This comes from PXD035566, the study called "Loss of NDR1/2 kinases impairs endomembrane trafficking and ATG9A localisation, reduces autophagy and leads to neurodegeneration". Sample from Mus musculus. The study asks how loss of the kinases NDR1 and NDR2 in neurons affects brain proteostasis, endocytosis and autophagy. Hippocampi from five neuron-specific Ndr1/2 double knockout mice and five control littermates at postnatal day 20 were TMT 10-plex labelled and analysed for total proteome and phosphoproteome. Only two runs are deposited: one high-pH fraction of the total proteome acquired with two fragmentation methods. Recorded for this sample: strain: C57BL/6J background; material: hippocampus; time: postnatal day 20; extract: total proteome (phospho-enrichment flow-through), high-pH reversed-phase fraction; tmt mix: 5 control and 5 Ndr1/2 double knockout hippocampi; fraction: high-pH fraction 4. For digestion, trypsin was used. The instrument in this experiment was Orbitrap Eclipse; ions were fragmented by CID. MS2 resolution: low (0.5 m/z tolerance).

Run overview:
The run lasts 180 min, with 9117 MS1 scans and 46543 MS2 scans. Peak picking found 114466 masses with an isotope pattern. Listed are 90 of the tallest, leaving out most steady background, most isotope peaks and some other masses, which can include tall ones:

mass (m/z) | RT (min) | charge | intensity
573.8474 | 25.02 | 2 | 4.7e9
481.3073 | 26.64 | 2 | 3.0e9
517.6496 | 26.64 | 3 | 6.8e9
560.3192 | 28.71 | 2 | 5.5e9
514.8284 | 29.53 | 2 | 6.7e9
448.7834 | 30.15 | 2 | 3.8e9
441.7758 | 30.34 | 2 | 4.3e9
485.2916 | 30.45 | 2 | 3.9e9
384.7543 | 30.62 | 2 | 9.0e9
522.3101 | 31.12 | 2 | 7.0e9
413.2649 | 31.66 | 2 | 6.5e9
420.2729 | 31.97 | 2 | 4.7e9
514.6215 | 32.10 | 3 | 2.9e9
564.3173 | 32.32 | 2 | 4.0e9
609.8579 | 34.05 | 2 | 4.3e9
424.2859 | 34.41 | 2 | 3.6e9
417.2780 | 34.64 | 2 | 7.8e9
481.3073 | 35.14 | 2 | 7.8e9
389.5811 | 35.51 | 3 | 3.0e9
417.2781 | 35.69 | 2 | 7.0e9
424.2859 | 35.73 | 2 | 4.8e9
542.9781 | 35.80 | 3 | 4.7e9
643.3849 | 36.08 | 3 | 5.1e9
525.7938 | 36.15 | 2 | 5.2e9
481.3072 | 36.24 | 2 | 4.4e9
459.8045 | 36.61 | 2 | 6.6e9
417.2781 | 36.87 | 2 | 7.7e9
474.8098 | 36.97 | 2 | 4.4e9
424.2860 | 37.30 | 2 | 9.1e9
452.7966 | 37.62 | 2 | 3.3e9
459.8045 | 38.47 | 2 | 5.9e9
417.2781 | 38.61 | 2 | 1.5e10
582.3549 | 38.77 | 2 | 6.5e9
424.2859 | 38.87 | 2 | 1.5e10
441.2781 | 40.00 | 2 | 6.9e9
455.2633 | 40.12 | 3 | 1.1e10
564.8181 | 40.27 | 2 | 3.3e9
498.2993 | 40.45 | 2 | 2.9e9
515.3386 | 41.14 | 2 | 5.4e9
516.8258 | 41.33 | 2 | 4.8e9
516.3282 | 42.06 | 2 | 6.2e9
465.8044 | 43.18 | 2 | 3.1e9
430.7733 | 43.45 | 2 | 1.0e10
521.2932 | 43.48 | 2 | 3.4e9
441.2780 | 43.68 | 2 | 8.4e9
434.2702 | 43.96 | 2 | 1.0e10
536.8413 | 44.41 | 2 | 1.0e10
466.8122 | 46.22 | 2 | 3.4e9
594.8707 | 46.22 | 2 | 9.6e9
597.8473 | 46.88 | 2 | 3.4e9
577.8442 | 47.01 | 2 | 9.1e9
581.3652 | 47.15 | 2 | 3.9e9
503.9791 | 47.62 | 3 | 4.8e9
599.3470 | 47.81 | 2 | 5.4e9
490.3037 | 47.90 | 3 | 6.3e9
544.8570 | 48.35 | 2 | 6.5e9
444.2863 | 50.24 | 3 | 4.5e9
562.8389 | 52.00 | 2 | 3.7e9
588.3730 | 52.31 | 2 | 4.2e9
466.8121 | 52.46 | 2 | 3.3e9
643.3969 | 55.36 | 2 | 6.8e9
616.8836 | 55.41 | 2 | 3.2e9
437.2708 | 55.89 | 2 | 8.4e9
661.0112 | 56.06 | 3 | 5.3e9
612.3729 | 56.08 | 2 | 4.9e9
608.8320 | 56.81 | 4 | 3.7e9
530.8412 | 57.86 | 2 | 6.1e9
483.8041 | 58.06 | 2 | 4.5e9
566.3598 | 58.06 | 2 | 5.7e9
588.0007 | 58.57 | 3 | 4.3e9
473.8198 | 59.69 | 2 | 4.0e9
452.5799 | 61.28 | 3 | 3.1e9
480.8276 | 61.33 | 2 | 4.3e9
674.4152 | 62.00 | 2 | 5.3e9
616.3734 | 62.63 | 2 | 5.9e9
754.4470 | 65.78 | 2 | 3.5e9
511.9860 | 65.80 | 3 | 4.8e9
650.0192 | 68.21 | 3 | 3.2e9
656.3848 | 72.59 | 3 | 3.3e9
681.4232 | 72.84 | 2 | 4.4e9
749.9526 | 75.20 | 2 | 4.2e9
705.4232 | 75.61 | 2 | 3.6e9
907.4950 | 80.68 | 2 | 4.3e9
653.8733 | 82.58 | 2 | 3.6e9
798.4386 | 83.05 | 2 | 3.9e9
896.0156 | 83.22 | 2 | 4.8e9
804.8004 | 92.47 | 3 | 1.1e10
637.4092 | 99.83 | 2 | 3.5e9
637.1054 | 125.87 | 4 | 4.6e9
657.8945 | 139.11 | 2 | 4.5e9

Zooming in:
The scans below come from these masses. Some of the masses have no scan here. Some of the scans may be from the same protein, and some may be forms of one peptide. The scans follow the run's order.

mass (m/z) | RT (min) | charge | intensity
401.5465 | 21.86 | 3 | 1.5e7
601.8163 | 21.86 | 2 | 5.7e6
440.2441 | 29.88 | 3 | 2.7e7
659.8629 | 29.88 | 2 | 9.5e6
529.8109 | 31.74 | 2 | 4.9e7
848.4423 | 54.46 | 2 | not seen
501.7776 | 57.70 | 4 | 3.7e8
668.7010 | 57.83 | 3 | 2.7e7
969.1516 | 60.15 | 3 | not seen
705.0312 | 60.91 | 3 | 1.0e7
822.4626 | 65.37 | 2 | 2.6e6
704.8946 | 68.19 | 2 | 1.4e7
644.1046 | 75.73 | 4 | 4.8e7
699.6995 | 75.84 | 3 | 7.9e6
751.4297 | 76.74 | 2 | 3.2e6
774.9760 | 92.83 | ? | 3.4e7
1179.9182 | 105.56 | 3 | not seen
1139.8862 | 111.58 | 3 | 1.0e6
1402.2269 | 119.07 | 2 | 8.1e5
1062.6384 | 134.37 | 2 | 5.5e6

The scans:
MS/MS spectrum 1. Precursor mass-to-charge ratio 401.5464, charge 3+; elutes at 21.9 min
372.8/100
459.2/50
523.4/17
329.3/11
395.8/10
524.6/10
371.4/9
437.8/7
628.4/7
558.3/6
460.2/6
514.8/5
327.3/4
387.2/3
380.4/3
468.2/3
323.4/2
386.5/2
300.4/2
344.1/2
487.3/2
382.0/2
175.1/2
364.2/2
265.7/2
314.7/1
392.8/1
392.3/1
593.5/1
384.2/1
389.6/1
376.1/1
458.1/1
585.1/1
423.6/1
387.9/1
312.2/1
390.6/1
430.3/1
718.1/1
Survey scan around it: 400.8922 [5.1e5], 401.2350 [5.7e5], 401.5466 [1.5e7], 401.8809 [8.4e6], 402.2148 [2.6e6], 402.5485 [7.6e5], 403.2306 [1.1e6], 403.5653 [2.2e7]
Peak identities: y3 (329.3) | y5(2+) (323.4) | y6(2+) (372.8) | b1 (344.1) | b2 (459.2) | b3 (558.3) | b5(2+) (437.8) | b7(2+) (514.8) | p-H2O(3+) (395.8) | b2 iso1 (460.2)
Best hit: [+229.1629]-NDVC[+57.0215]RPGR
Match confidence: 0.99
Protein: Sodium/potassium-transporting ATPase subunit beta-2 (Atp1b2, P14231)

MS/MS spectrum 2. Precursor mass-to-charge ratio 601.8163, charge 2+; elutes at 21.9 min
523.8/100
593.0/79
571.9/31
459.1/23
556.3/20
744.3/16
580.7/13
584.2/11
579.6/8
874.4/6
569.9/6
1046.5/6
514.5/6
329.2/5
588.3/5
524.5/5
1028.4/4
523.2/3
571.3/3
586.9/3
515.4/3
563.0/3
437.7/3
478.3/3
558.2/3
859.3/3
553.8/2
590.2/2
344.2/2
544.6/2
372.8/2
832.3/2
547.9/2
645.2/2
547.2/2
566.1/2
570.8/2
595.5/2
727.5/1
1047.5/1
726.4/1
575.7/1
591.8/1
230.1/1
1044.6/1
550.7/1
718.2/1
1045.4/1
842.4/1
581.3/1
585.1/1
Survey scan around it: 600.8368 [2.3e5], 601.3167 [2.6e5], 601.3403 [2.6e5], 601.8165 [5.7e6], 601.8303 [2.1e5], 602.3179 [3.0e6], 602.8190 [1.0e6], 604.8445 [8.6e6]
Same neutral mass as scan 1, in a different charge state and at about the same time. Recurring here: scan 1's b1, b2, b3, b5(2+), y3 and y6(2+).
Peak identities: y3 (329.2) | y6 (744.3) | y6(2+) (372.8) | y7 (859.3) | b1 (344.2) | b2 (459.1) | b3 (558.2) | b5 (874.4) | b5(2+) (437.7) | b7 (1028.4) | p-H2O(2+) (593.0)
Best hit: [+229.1629]-NDVC[+57.0215]RPGR
Match confidence: 0.99
Protein: Sodium/potassium-transporting ATPase subunit beta-2 (Atp1b2, P14231)

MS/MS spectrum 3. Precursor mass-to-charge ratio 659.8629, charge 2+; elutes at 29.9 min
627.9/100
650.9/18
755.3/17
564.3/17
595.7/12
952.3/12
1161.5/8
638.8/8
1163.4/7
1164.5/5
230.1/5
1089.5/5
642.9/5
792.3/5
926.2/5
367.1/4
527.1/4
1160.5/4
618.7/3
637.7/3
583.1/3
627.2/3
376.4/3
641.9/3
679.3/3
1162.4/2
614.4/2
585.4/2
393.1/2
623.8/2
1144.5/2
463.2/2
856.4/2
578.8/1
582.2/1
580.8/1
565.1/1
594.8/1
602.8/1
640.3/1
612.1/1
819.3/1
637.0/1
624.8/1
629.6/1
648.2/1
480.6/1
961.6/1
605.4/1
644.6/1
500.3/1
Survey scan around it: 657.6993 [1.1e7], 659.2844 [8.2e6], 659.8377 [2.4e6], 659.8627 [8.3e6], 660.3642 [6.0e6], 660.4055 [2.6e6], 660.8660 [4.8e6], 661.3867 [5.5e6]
Peak identities: y1 (376.4) | y2 (463.2) | y3 (564.3) | y4 (679.3) | y5 (792.3) | y6 (952.3) | b1 (367.1) | b2 (527.1) | b4 (755.3) | b5 (856.4) | p-H2O(2+) (650.9)
Best hit: [+229.1629]-HC[+57.0215]LDTSK[+229.1629]
Match confidence: 0.99
Protein: Long-chain fatty acid transport protein 4 (Slc27a4, Q91VE0)

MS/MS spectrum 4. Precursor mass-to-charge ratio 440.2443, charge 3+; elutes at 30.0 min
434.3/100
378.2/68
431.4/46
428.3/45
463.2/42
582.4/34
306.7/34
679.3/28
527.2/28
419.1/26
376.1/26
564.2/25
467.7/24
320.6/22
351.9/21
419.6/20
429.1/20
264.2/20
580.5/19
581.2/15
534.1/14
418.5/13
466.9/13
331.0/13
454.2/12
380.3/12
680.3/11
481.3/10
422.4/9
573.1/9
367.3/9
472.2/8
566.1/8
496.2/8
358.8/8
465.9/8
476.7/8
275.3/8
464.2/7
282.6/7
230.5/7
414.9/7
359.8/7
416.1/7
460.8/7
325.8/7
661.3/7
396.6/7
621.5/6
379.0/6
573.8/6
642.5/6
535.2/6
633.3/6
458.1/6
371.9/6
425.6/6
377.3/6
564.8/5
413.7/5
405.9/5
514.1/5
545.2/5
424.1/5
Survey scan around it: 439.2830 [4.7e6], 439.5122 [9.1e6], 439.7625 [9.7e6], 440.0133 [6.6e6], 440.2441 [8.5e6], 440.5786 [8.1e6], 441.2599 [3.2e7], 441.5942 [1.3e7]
Same neutral mass as scan 3, at another charge and at about the same time. Shared peaks include scan 3's b2, y1, y2, y3 and y4.
Peak identities: y1 (376.1) | y2 (463.2) | y3 (564.2) | y4 (679.3) | y5(2+) (396.6) | y6(2+) (476.7) | b2 (527.2) | b2(2+) (264.2) | b3(2+) (320.6) | b4(2+) (378.2) | b6(2+) (472.2) | b5-H2O(2+) (419.6) | p-H2O(3+) (434.3) | y2 iso1 (464.2) | y4 iso1 (680.3)
Best hit: [+229.1629]-HC[+57.0215]LDTSK[+229.1629]
Match confidence: 0.99
Protein: Long-chain fatty acid transport protein 4 (Slc27a4, Q91VE0)

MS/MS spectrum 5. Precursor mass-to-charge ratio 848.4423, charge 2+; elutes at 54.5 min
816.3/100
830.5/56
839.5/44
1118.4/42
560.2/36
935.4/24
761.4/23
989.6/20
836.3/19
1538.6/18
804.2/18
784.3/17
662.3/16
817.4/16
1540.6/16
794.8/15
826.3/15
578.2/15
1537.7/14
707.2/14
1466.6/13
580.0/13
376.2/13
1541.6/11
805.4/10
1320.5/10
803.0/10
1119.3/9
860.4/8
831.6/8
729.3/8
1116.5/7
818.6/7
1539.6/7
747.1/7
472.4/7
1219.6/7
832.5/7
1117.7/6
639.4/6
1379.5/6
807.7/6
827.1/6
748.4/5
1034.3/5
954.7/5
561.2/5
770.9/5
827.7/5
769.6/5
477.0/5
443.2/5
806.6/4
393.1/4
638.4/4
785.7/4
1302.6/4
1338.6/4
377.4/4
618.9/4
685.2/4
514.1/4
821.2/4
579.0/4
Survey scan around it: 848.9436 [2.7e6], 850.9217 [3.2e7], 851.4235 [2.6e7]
Peak identities: y1 (376.2) | y2 (578.2) | y3 (707.2) | y4 (836.3) | y5 (935.4) | y6 (1034.3) | y8 (1219.6) | y9 (1379.5) | b2 (477.0) | b4 (662.3) | b5 (761.4) | b6 (860.4) | b7 (989.6) | b8 (1118.4) | b9 (1320.5) | y2-H2O (560.2) | b9-H2O (1302.6) | p-H2O(2+) (839.5) | y1 iso1 (377.4) | y2 iso1 (579.0) | b8 iso1 (1119.3)
Best hit: [+229.1629]-SC[+57.0215]GQVVEEW[+15.9949]K[+229.1629]
Match confidence: 0.90
Protein: Sodium/potassium-transporting ATPase subunit beta-2 (Atp1b2, P14231)

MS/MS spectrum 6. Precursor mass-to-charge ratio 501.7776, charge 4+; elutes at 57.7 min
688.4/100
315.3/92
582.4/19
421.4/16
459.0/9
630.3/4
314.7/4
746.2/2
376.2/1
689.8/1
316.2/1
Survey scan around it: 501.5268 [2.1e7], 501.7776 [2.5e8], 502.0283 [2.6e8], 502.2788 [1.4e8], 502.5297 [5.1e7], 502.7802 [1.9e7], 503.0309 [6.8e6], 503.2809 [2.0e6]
Peak identities: y1 (376.2) | y5(2+) (421.4) | b4 (630.3) | b8(2+) (582.4) | a1 (315.3)
Best hit: [+229.1629]-LTADFRDDPDPRK[+229.1629]
Match confidence: 0.90
Protein: Aspartate aminotransferase, cytoplasmic (Got1, P05201)

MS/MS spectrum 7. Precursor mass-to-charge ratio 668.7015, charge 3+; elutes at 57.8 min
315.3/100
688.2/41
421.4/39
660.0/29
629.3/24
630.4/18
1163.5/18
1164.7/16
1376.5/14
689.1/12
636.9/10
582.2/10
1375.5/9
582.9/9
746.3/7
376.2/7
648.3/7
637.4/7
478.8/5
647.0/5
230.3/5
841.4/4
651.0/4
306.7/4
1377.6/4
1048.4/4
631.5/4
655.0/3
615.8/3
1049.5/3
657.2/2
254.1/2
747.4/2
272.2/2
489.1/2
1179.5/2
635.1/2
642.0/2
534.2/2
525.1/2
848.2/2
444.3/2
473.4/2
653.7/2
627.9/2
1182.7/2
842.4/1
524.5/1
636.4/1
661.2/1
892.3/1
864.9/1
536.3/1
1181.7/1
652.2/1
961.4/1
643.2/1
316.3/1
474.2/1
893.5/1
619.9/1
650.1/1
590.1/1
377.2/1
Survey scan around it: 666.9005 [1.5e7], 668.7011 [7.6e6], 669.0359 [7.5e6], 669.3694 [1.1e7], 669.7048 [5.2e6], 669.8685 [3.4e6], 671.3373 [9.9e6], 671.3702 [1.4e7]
Same neutral mass as scan 6, at another charge and at about the same time. Recurring here: scan 6's b8(2+), y1 and y5(2+).
Peak identities: y1 (376.2) | y3 (629.3) | y5 (841.4) | y5(2+) (421.4) | y6(2+) (478.8) | b7 (1048.4) | b8 (1163.5) | b8(2+) (582.2) | b10 (1375.5) | y3(2+) or a1 (315.3) | b10(2+) or y9(2+) (688.2) | y1 iso1 (377.2) | y5 iso1 (842.4) | b7 iso1 (1049.5)
Best hit: [+229.1629]-LTADFRDDPDPRK[+229.1629]
Match confidence: 0.99
Protein: Aspartate aminotransferase, cytoplasmic (Got1, P05201)

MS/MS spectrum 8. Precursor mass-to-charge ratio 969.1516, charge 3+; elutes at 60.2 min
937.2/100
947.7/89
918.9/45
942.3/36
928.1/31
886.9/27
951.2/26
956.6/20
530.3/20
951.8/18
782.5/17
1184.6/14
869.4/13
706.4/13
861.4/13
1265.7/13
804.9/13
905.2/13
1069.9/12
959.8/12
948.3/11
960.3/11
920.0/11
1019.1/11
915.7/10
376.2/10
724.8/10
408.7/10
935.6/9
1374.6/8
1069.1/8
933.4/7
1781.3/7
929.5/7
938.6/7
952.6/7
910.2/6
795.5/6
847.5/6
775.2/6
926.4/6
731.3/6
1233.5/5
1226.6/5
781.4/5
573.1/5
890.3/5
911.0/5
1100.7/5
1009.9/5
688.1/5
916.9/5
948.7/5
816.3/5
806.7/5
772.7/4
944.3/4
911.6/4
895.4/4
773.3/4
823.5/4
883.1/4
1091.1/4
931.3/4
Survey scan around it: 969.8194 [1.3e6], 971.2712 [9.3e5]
Peak identities: y1 (376.2) | y4 (706.4) | y5 (869.4) | y6 (956.6) | y8 (1184.6) | b3(2+) (408.7) | b5(2+) (530.3) | b8 (1374.6) | b8(2+) (688.1) | b9(2+) (731.3) | b10(2+) (804.9) | b11(2+) (861.4) | b12(2+) (918.9) | b14(2+) (1019.1) | b15(2+) (1100.7) | b18(2+) (1265.7) | y6-H2O (938.6) | b4-H2O (926.4)
Best hit: [+229.1629]-K[+229.1629]NDQDNNSSM[+15.9949]IDISYSQDK[+229.1629]
Match confidence: 0.99
Protein: Intermembrane lipid transfer protein VPS13C (Vps13c, Q8BX70)

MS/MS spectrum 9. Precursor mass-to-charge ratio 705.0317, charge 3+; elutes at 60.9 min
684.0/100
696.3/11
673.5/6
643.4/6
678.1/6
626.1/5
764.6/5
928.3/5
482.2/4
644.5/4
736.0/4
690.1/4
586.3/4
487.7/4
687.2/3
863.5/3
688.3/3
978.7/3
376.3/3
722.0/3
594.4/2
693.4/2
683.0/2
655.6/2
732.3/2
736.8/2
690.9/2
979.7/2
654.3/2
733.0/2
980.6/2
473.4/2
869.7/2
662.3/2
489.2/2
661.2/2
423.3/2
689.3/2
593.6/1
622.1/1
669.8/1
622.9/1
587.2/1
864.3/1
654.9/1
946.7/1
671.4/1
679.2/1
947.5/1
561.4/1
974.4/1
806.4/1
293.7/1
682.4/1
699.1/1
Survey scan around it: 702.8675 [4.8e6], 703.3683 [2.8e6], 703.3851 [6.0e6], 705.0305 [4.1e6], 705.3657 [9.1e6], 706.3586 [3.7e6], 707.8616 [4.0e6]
Peak identities: y1 (376.3) | y3 (586.3) | y4 (643.4) | y6 (863.5) | b10(2+) (736.0) | b11(2+) (764.6) | b2-NH3 (482.2) | y3 iso1 (587.2) | y6 iso1 (864.3)
Best hit: [+229.1629]-RLGC[+57.0215]EEM[+15.9949]EGYGPLK[+229.1629]
Match confidence: 0.99
Protein: 3-phosphoinositide-dependent protein kinase 1 (Pdpk1, Q9Z2A0)

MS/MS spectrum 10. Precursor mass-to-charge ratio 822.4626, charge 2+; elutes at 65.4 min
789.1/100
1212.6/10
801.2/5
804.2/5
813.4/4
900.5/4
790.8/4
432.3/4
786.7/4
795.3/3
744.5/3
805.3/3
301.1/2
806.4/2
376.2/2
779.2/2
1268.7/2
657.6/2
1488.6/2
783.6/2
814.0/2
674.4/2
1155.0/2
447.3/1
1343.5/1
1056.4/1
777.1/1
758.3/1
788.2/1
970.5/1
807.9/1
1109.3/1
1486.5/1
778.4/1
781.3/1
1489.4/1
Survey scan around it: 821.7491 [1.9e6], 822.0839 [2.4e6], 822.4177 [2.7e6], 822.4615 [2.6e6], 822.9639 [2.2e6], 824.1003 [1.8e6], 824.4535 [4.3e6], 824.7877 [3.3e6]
Peak identities: y1 (376.2) | y2 (447.3) | y6 (900.5) | y9 (1212.6) | b1 (301.1) | b2 (432.3) | b5 (744.5) | b10 (1268.7)
Best hit: [+229.1629]-AMPQSPENIAK[+229.1629]
Match confidence: 0.99
Protein: Intermembrane lipid transfer protein VPS13C (Vps13c, Q8BX70)

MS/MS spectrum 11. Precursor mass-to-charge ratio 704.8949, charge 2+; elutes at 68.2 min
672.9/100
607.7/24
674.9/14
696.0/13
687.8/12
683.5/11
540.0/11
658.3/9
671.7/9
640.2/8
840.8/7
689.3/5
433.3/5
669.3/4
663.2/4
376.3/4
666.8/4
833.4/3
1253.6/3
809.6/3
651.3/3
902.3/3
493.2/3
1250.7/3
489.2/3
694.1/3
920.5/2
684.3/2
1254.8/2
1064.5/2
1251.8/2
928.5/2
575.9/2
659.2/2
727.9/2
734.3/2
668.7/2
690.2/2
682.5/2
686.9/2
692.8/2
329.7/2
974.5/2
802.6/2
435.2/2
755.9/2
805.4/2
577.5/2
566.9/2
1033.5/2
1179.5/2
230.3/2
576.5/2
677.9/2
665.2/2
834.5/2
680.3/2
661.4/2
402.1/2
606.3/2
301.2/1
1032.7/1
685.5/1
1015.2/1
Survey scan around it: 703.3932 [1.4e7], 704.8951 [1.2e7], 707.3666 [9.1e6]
Peak identities: y1 (376.3) | y8 (1064.5) | b5 (734.3) | b6 (833.4) | y4-NH3 (658.3) | p-H2O(2+) (696.0) | y4-NH3 iso1 (659.2) | b6 iso1 (834.5)
Best hit: [+229.1629]-DGSMNVSLK[+229.1629]
Match confidence: 0.90
Protein: Intermembrane lipid transfer protein VPS13C (Vps13c, Q8BX70)

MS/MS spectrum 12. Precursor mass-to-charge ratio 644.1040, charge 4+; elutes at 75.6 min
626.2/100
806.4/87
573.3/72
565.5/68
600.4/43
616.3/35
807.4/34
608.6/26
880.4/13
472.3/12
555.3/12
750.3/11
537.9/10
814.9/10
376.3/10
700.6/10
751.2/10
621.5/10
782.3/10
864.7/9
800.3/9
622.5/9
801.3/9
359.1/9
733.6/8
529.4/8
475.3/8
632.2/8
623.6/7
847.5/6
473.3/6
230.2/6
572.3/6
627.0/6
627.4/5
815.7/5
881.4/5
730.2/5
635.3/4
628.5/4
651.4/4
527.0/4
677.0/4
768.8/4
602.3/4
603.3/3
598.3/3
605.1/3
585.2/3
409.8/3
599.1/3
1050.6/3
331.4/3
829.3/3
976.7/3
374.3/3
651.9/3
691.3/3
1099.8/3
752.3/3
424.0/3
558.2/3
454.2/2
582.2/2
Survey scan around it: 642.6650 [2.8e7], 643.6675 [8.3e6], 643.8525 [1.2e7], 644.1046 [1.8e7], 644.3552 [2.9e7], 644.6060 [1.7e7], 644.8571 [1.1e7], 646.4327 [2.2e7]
Peak identities: y1 (376.3) | y2 (475.3) | y5 (880.4) | y8(2+) (750.3) | y9(2+) (814.9) | y10(2+) (864.7) | b8(2+) (537.9) | b11(2+) (847.5) | b11(3+) (565.5) | b12(3+) (608.6) | b13(2+) (976.7) | b14(3+) (700.6) | b15(3+) or y4-H2O (733.6) | y5 iso1 (881.4)
Best hit: [+229.1629]-SRGC[+57.0215]GVVEFK[+229.1629]DEEFVK[+229.1629]
Match confidence: 0.99
Protein: Myelin expression factor 2 (Myef2, Q8C854)

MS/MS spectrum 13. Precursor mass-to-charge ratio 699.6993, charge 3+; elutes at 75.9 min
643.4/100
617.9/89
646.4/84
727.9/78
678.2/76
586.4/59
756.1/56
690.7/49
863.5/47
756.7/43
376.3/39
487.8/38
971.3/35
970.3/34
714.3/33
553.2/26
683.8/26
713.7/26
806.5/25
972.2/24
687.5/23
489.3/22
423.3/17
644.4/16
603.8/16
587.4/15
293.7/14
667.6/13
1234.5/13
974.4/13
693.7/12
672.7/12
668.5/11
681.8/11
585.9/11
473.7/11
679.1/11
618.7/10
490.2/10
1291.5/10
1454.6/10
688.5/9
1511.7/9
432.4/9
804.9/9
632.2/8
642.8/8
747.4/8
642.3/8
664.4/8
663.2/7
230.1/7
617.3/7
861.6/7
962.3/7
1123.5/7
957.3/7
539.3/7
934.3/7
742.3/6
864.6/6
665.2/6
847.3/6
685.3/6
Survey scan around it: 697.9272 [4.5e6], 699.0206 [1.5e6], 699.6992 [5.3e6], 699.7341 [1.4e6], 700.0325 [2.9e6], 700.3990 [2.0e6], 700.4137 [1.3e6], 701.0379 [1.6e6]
Compared with scan 9, the neutral mass is about 16.00 Da lighter. Shared peaks include scan 9's y1, y3, y4 and y6. Shifted by that mass, divided by the ion's charge: scan 9's b10(2+) to 727.9, b11(2+) to 756.1.
Peak identities: y1 (376.3) | y2 (489.3) | y3 (586.4) | y3(2+) (293.7) | y4 (643.4) | y5 (806.5) | y6 (863.5) | y6(2+) (432.4) | y8 (1123.5) | b5(2+) (423.3) | b6 (974.4) | b6(2+) (487.8) | b8 (1234.5) | b8(2+) (617.9) | b9 (1291.5) | b9(2+) (646.4) | b10 (1454.6) | b10(2+) (727.9) | b11 (1511.7) | b11(2+) (756.1) | b12(2+) (804.9) | b13(2+) (861.6) | b3-NH3 (539.3) | b11-H2O(2+) (747.4) | b7(2+) or y8-H2O(2+) (553.2) | p-H2O(3+) (693.7) | y2 iso1 (490.2) | y3 iso1 (587.4) | y4 iso1 (644.4) | y6 iso1 (864.6)
Best hit: [+229.1629]-RLGC[+57.0215]EEMEGYGPLK[+229.1629]
Match confidence: 0.99
Protein: 3-phosphoinositide-dependent protein kinase 1 (Pdpk1, Q9Z2A0)

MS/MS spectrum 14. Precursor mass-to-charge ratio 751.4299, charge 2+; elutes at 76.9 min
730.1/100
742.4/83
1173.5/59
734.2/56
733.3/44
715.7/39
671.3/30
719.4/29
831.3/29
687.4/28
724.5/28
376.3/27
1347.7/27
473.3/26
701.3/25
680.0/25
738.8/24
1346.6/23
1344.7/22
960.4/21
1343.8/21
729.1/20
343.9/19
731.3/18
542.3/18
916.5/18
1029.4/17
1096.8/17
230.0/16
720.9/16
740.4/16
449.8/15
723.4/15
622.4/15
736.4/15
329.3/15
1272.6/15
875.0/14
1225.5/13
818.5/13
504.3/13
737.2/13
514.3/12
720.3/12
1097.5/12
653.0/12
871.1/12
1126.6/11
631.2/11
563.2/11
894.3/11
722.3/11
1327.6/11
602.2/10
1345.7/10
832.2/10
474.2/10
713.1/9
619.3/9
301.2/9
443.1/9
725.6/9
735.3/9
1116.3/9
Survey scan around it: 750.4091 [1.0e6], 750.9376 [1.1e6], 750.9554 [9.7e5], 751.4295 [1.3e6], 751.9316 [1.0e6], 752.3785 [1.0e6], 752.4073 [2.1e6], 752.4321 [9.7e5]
Peak identities: y7 (631.2) | y9 (831.3) | y10 (960.4) | y13 (1173.5) | b3 (443.1) | b4 (542.3) | b5 (671.3) | b13 (1327.6) | b6-H2O (740.4) | b11-NH3 (1126.6) | a1 (301.2) | a4 (514.3) | p-H2O(2+) (742.4) | y9 iso1 (832.2)
Best hit: [+229.1629]-VGGVQ[+0.9840]SLGGTGALR
Match confidence: 0.98
Protein: Aspartate aminotransferase, cytoplasmic (Got1, P05201)

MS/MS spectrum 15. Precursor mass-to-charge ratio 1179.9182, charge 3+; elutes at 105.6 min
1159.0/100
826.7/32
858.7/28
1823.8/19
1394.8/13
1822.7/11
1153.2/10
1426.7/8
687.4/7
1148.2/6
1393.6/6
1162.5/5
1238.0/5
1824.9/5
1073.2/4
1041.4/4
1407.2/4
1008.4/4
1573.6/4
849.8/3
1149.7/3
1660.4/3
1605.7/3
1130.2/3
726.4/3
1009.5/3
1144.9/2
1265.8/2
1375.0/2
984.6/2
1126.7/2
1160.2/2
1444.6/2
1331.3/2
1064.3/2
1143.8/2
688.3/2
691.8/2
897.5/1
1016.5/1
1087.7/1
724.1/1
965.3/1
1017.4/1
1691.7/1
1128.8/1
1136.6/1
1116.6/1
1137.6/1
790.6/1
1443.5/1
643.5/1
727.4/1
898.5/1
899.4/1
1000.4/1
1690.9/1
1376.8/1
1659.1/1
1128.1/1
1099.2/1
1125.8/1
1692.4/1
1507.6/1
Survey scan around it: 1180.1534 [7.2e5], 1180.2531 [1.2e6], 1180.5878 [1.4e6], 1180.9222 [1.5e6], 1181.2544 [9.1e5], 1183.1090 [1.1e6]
Peak identities: y7 (726.4) | y10 (1008.4) | y13 (1393.6) | y17 (1822.7) | y23(2+) (1238.0) | y26(2+) (1426.7) | y29(2+) (1605.7) | b4 (687.4) | b13(2+) (858.7) | b17(2+) (1073.2) | b20(2+) (1265.8) | b4 iso1 (688.3) | y7 iso1 (727.4) | y10 iso1 (1009.5)
Best hit: [+229.1629]-VNEDTM[+15.9949]ELIRGPDGVC[+57.0215]IPC[+57.0215]QPGQPGQLVGR
Match confidence: 0.90
Protein: Long-chain fatty acid transport protein 4 (Slc27a4, Q91VE0)

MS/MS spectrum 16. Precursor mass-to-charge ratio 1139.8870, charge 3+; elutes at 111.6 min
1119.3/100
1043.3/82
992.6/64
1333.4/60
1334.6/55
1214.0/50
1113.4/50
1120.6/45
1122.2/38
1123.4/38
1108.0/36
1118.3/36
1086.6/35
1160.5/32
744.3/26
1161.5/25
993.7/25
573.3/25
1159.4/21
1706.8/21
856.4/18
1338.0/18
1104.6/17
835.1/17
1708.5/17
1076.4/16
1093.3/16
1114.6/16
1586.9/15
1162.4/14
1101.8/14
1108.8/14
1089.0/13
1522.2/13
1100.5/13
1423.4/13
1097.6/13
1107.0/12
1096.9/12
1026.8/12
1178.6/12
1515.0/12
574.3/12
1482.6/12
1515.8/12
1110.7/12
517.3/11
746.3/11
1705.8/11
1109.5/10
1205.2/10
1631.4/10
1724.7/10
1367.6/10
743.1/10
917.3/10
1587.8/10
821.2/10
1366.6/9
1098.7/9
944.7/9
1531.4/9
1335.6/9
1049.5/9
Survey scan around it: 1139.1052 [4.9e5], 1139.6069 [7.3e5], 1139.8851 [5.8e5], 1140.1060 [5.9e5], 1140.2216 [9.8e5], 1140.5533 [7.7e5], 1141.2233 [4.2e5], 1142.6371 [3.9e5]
Peak identities: y6 (992.6) | y8 (1178.6) | y10 (1366.6) | y12 (1586.9) | y16(2+) (1043.3) | y17(2+) (1100.5) | y22(2+) (1338.0) | b5 (744.3) | b14(2+) (835.1) | b17(2+) (1026.8) | b19(2+) (1120.6) | b26(2+) (1522.2) | y7-NH3 (1104.6) | y8-H2O (1160.5) | y20(2+) or b21(2+) (1214.0) | b11 or b23-H2O(2+) (1333.4) | y6 iso1 (993.7) | y10 iso1 (1367.6) | y12 iso1 (1587.8)
Best hit: [+229.1629]-TQLGDC[+57.0215]SGIGDPTHYGYSTGQ[+0.9840]PC[+57.0215]VFIK[+229.1629]
Match confidence: 0.95
Protein: Sodium/potassium-transporting ATPase subunit beta-2 (Atp1b2, P14231)

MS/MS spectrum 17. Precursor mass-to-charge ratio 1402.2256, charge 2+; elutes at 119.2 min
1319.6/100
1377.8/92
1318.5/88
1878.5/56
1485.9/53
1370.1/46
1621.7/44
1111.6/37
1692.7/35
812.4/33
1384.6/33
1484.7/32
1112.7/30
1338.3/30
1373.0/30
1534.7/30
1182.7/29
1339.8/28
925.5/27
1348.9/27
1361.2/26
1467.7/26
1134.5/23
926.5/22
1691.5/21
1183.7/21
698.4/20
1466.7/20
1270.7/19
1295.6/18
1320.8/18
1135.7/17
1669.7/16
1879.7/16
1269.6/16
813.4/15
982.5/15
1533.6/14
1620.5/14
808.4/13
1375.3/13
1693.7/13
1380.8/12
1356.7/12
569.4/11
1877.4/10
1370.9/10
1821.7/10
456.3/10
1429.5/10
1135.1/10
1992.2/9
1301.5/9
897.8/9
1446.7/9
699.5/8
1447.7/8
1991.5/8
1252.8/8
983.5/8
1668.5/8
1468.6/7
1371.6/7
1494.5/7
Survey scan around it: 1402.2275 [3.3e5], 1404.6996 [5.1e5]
Peak identities: y7 (808.4) | y10 (1134.5) | y12 (1318.5) | y13 (1446.7) | y14 (1533.6) | b2 (456.3) | b3 (569.4) | b4 (698.4) | b5 (812.4) | b6 (925.5) | b7 (982.5) | b8 (1111.6) | b9 (1182.7) | b10 (1269.6) | b11 (1356.7) | b12 (1484.7) | y12-NH3 (1301.5) | y13-NH3 (1429.5) | b12-H2O (1466.7) | b12-NH3 (1467.7) | b4 iso1 (699.5) | b5 iso1 (813.4) | b7 iso1 (983.5) | b8 iso1 (1112.7) | b9 iso1 (1183.7) | y13 iso1 (1447.7) | b12-NH3 iso1 (1468.6)
Best hit: [+229.1629]-ILLENLGEASSQPSPTQYAQEAAR picked at isotope +1
Match confidence: 0.75
Lower-ranked matches: [+229.1629]-ILLENLGEASSQ[+0.9840]PSPTQYAQEAAR - 0.20
A deamidated peptide is hard to tell from a heavier isotope of the unmodified one.
Protein: Intermembrane lipid transfer protein VPS13C (Vps13c, Q8BX70)

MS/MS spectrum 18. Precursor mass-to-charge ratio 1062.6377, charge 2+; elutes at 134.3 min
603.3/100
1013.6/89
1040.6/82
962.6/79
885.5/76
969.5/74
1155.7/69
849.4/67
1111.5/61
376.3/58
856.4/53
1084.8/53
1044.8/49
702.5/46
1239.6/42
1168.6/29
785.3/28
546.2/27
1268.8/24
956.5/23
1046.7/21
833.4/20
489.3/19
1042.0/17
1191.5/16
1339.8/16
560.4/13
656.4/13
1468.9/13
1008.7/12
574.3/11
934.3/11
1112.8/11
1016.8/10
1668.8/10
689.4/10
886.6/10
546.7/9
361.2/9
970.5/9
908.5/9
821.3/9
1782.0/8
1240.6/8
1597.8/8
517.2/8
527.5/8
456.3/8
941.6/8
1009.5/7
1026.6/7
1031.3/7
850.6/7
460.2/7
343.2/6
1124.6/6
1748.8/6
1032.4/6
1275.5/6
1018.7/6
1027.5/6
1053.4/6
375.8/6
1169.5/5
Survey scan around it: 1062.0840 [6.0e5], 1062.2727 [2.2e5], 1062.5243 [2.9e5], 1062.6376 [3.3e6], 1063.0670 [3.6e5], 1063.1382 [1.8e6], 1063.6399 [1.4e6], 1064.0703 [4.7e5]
Peak identities: y1 (376.3) | y2 (489.3) | y3 (560.4) | y4 (689.4) | y6 (885.5) | y7 (956.5) | y8 (1013.6) | y9 (1084.8) | y10 (1155.7) | y11 (1268.8) | y12 (1339.8) | y13 (1468.9) | y14 (1597.8) | y15 (1668.8) | y16 (1782.0) | b1 (343.2) | b2 (456.3) | b3 (527.5) | b4 (656.4) | b5 (785.3) | b6 (856.4) | b7 (969.5) | b8 (1040.6) | b9 (1111.5) | b10 (1168.6) | b11 (1239.6) | b16 (1748.8) | a7 (941.6) | p-H2O(2+) (1053.4) | y6 iso1 (886.6) | b7 iso1 (970.5) | b10 iso1 (1169.5) | b11 iso1 (1240.6)
Best hit: [+229.1629]-IIAEEAIAAGAPVEALK[+229.1629]
Match confidence: 0.99
Protein: Guanylate cyclase soluble subunit alpha-1 (Gucy1a1, Q9ERL9)

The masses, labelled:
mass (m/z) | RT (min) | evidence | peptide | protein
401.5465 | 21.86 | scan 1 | [+229.1629]-NDVC[+57.0215]RPGR | Atp1b2
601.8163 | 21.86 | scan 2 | [+229.1629]-NDVC[+57.0215]RPGR | Atp1b2
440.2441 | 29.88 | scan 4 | [+229.1629]-HC[+57.0215]LDTSK[+229.1629] | Slc27a4
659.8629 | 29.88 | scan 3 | [+229.1629]-HC[+57.0215]LDTSK[+229.1629] | Slc27a4
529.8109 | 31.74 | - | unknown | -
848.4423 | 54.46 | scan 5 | [+229.1629]-SC[+57.0215]GQVVEEW[+15.9949]K[+229.1629] | Atp1b2
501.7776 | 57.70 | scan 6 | [+229.1629]-LTADFRDDPDPRK[+229.1629] | Got1
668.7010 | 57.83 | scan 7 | [+229.1629]-LTADFRDDPDPRK[+229.1629] | Got1
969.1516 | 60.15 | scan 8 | [+229.1629]-K[+229.1629]NDQDNNSSM[+15.9949]IDISYSQDK[+229.1629] | Vps13c
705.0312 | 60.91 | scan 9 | [+229.1629]-RLGC[+57.0215]EEM[+15.9949]EGYGPLK[+229.1629] | Pdpk1
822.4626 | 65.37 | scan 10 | [+229.1629]-AMPQSPENIAK[+229.1629] | Vps13c
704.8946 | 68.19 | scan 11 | [+229.1629]-DGSMNVSLK[+229.1629] | Vps13c
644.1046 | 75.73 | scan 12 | [+229.1629]-SRGC[+57.0215]GVVEFK[+229.1629]DEEFVK[+229.1629] | Myef2
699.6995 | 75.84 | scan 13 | [+229.1629]-RLGC[+57.0215]EEMEGYGPLK[+229.1629] | Pdpk1
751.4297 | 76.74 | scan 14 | [+229.1629]-VGGVQ[+0.9840]SLGGTGALR | Got1
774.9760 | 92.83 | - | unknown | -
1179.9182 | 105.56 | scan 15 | [+229.1629]-VNEDTM[+15.9949]ELIRGPDGVC[+57.0215]IPC[+57.0215]QPGQPGQLVGR | Slc27a4
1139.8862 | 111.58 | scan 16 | [+229.1629]-TQLGDC[+57.0215]SGIGDPTHYGYSTGQ[+0.9840]PC[+57.0215]VFIK[+229.1629] | Atp1b2
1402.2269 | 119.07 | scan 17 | [+229.1629]-ILLENLGEASSQPSPTQYAQEAAR picked at isotope +1 (uncertain) | Vps13c
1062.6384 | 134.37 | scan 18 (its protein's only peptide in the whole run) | [+229.1629]-IIAEEAIAAGAPVEALK[+229.1629] | Gucy1a1 (rests on one peptide)

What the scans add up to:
- Scans 1, 2, 5 and 16: 3 peptides of Sodium/potassium-transporting ATPase subunit beta-2 (Atp1b2, P14231). These scans cover residues 9-18, 126-133 and 155-181 of its 290 residues.
- Scans 3, 4 and 15: 2 peptides of Long-chain fatty acid transport protein 4 (Slc27a4, Q91VE0). These scans cover residues 167-173 and 421-450 of its 643 residues.
- Scans 6, 7 and 14: 2 peptides of Aspartate aminotransferase, cytoplasmic (Got1, P05201). These scans cover residues 21-33 and 101-114 of its 413 residues.
- Scans 8, 10, 11 and 17: 4 peptides of Intermembrane lipid transfer protein VPS13C (Vps13c, Q8BX70). These scans cover residues 1878-1901, 1981-1989, 2013-2031 and 2062-2072 of its 3748 residues.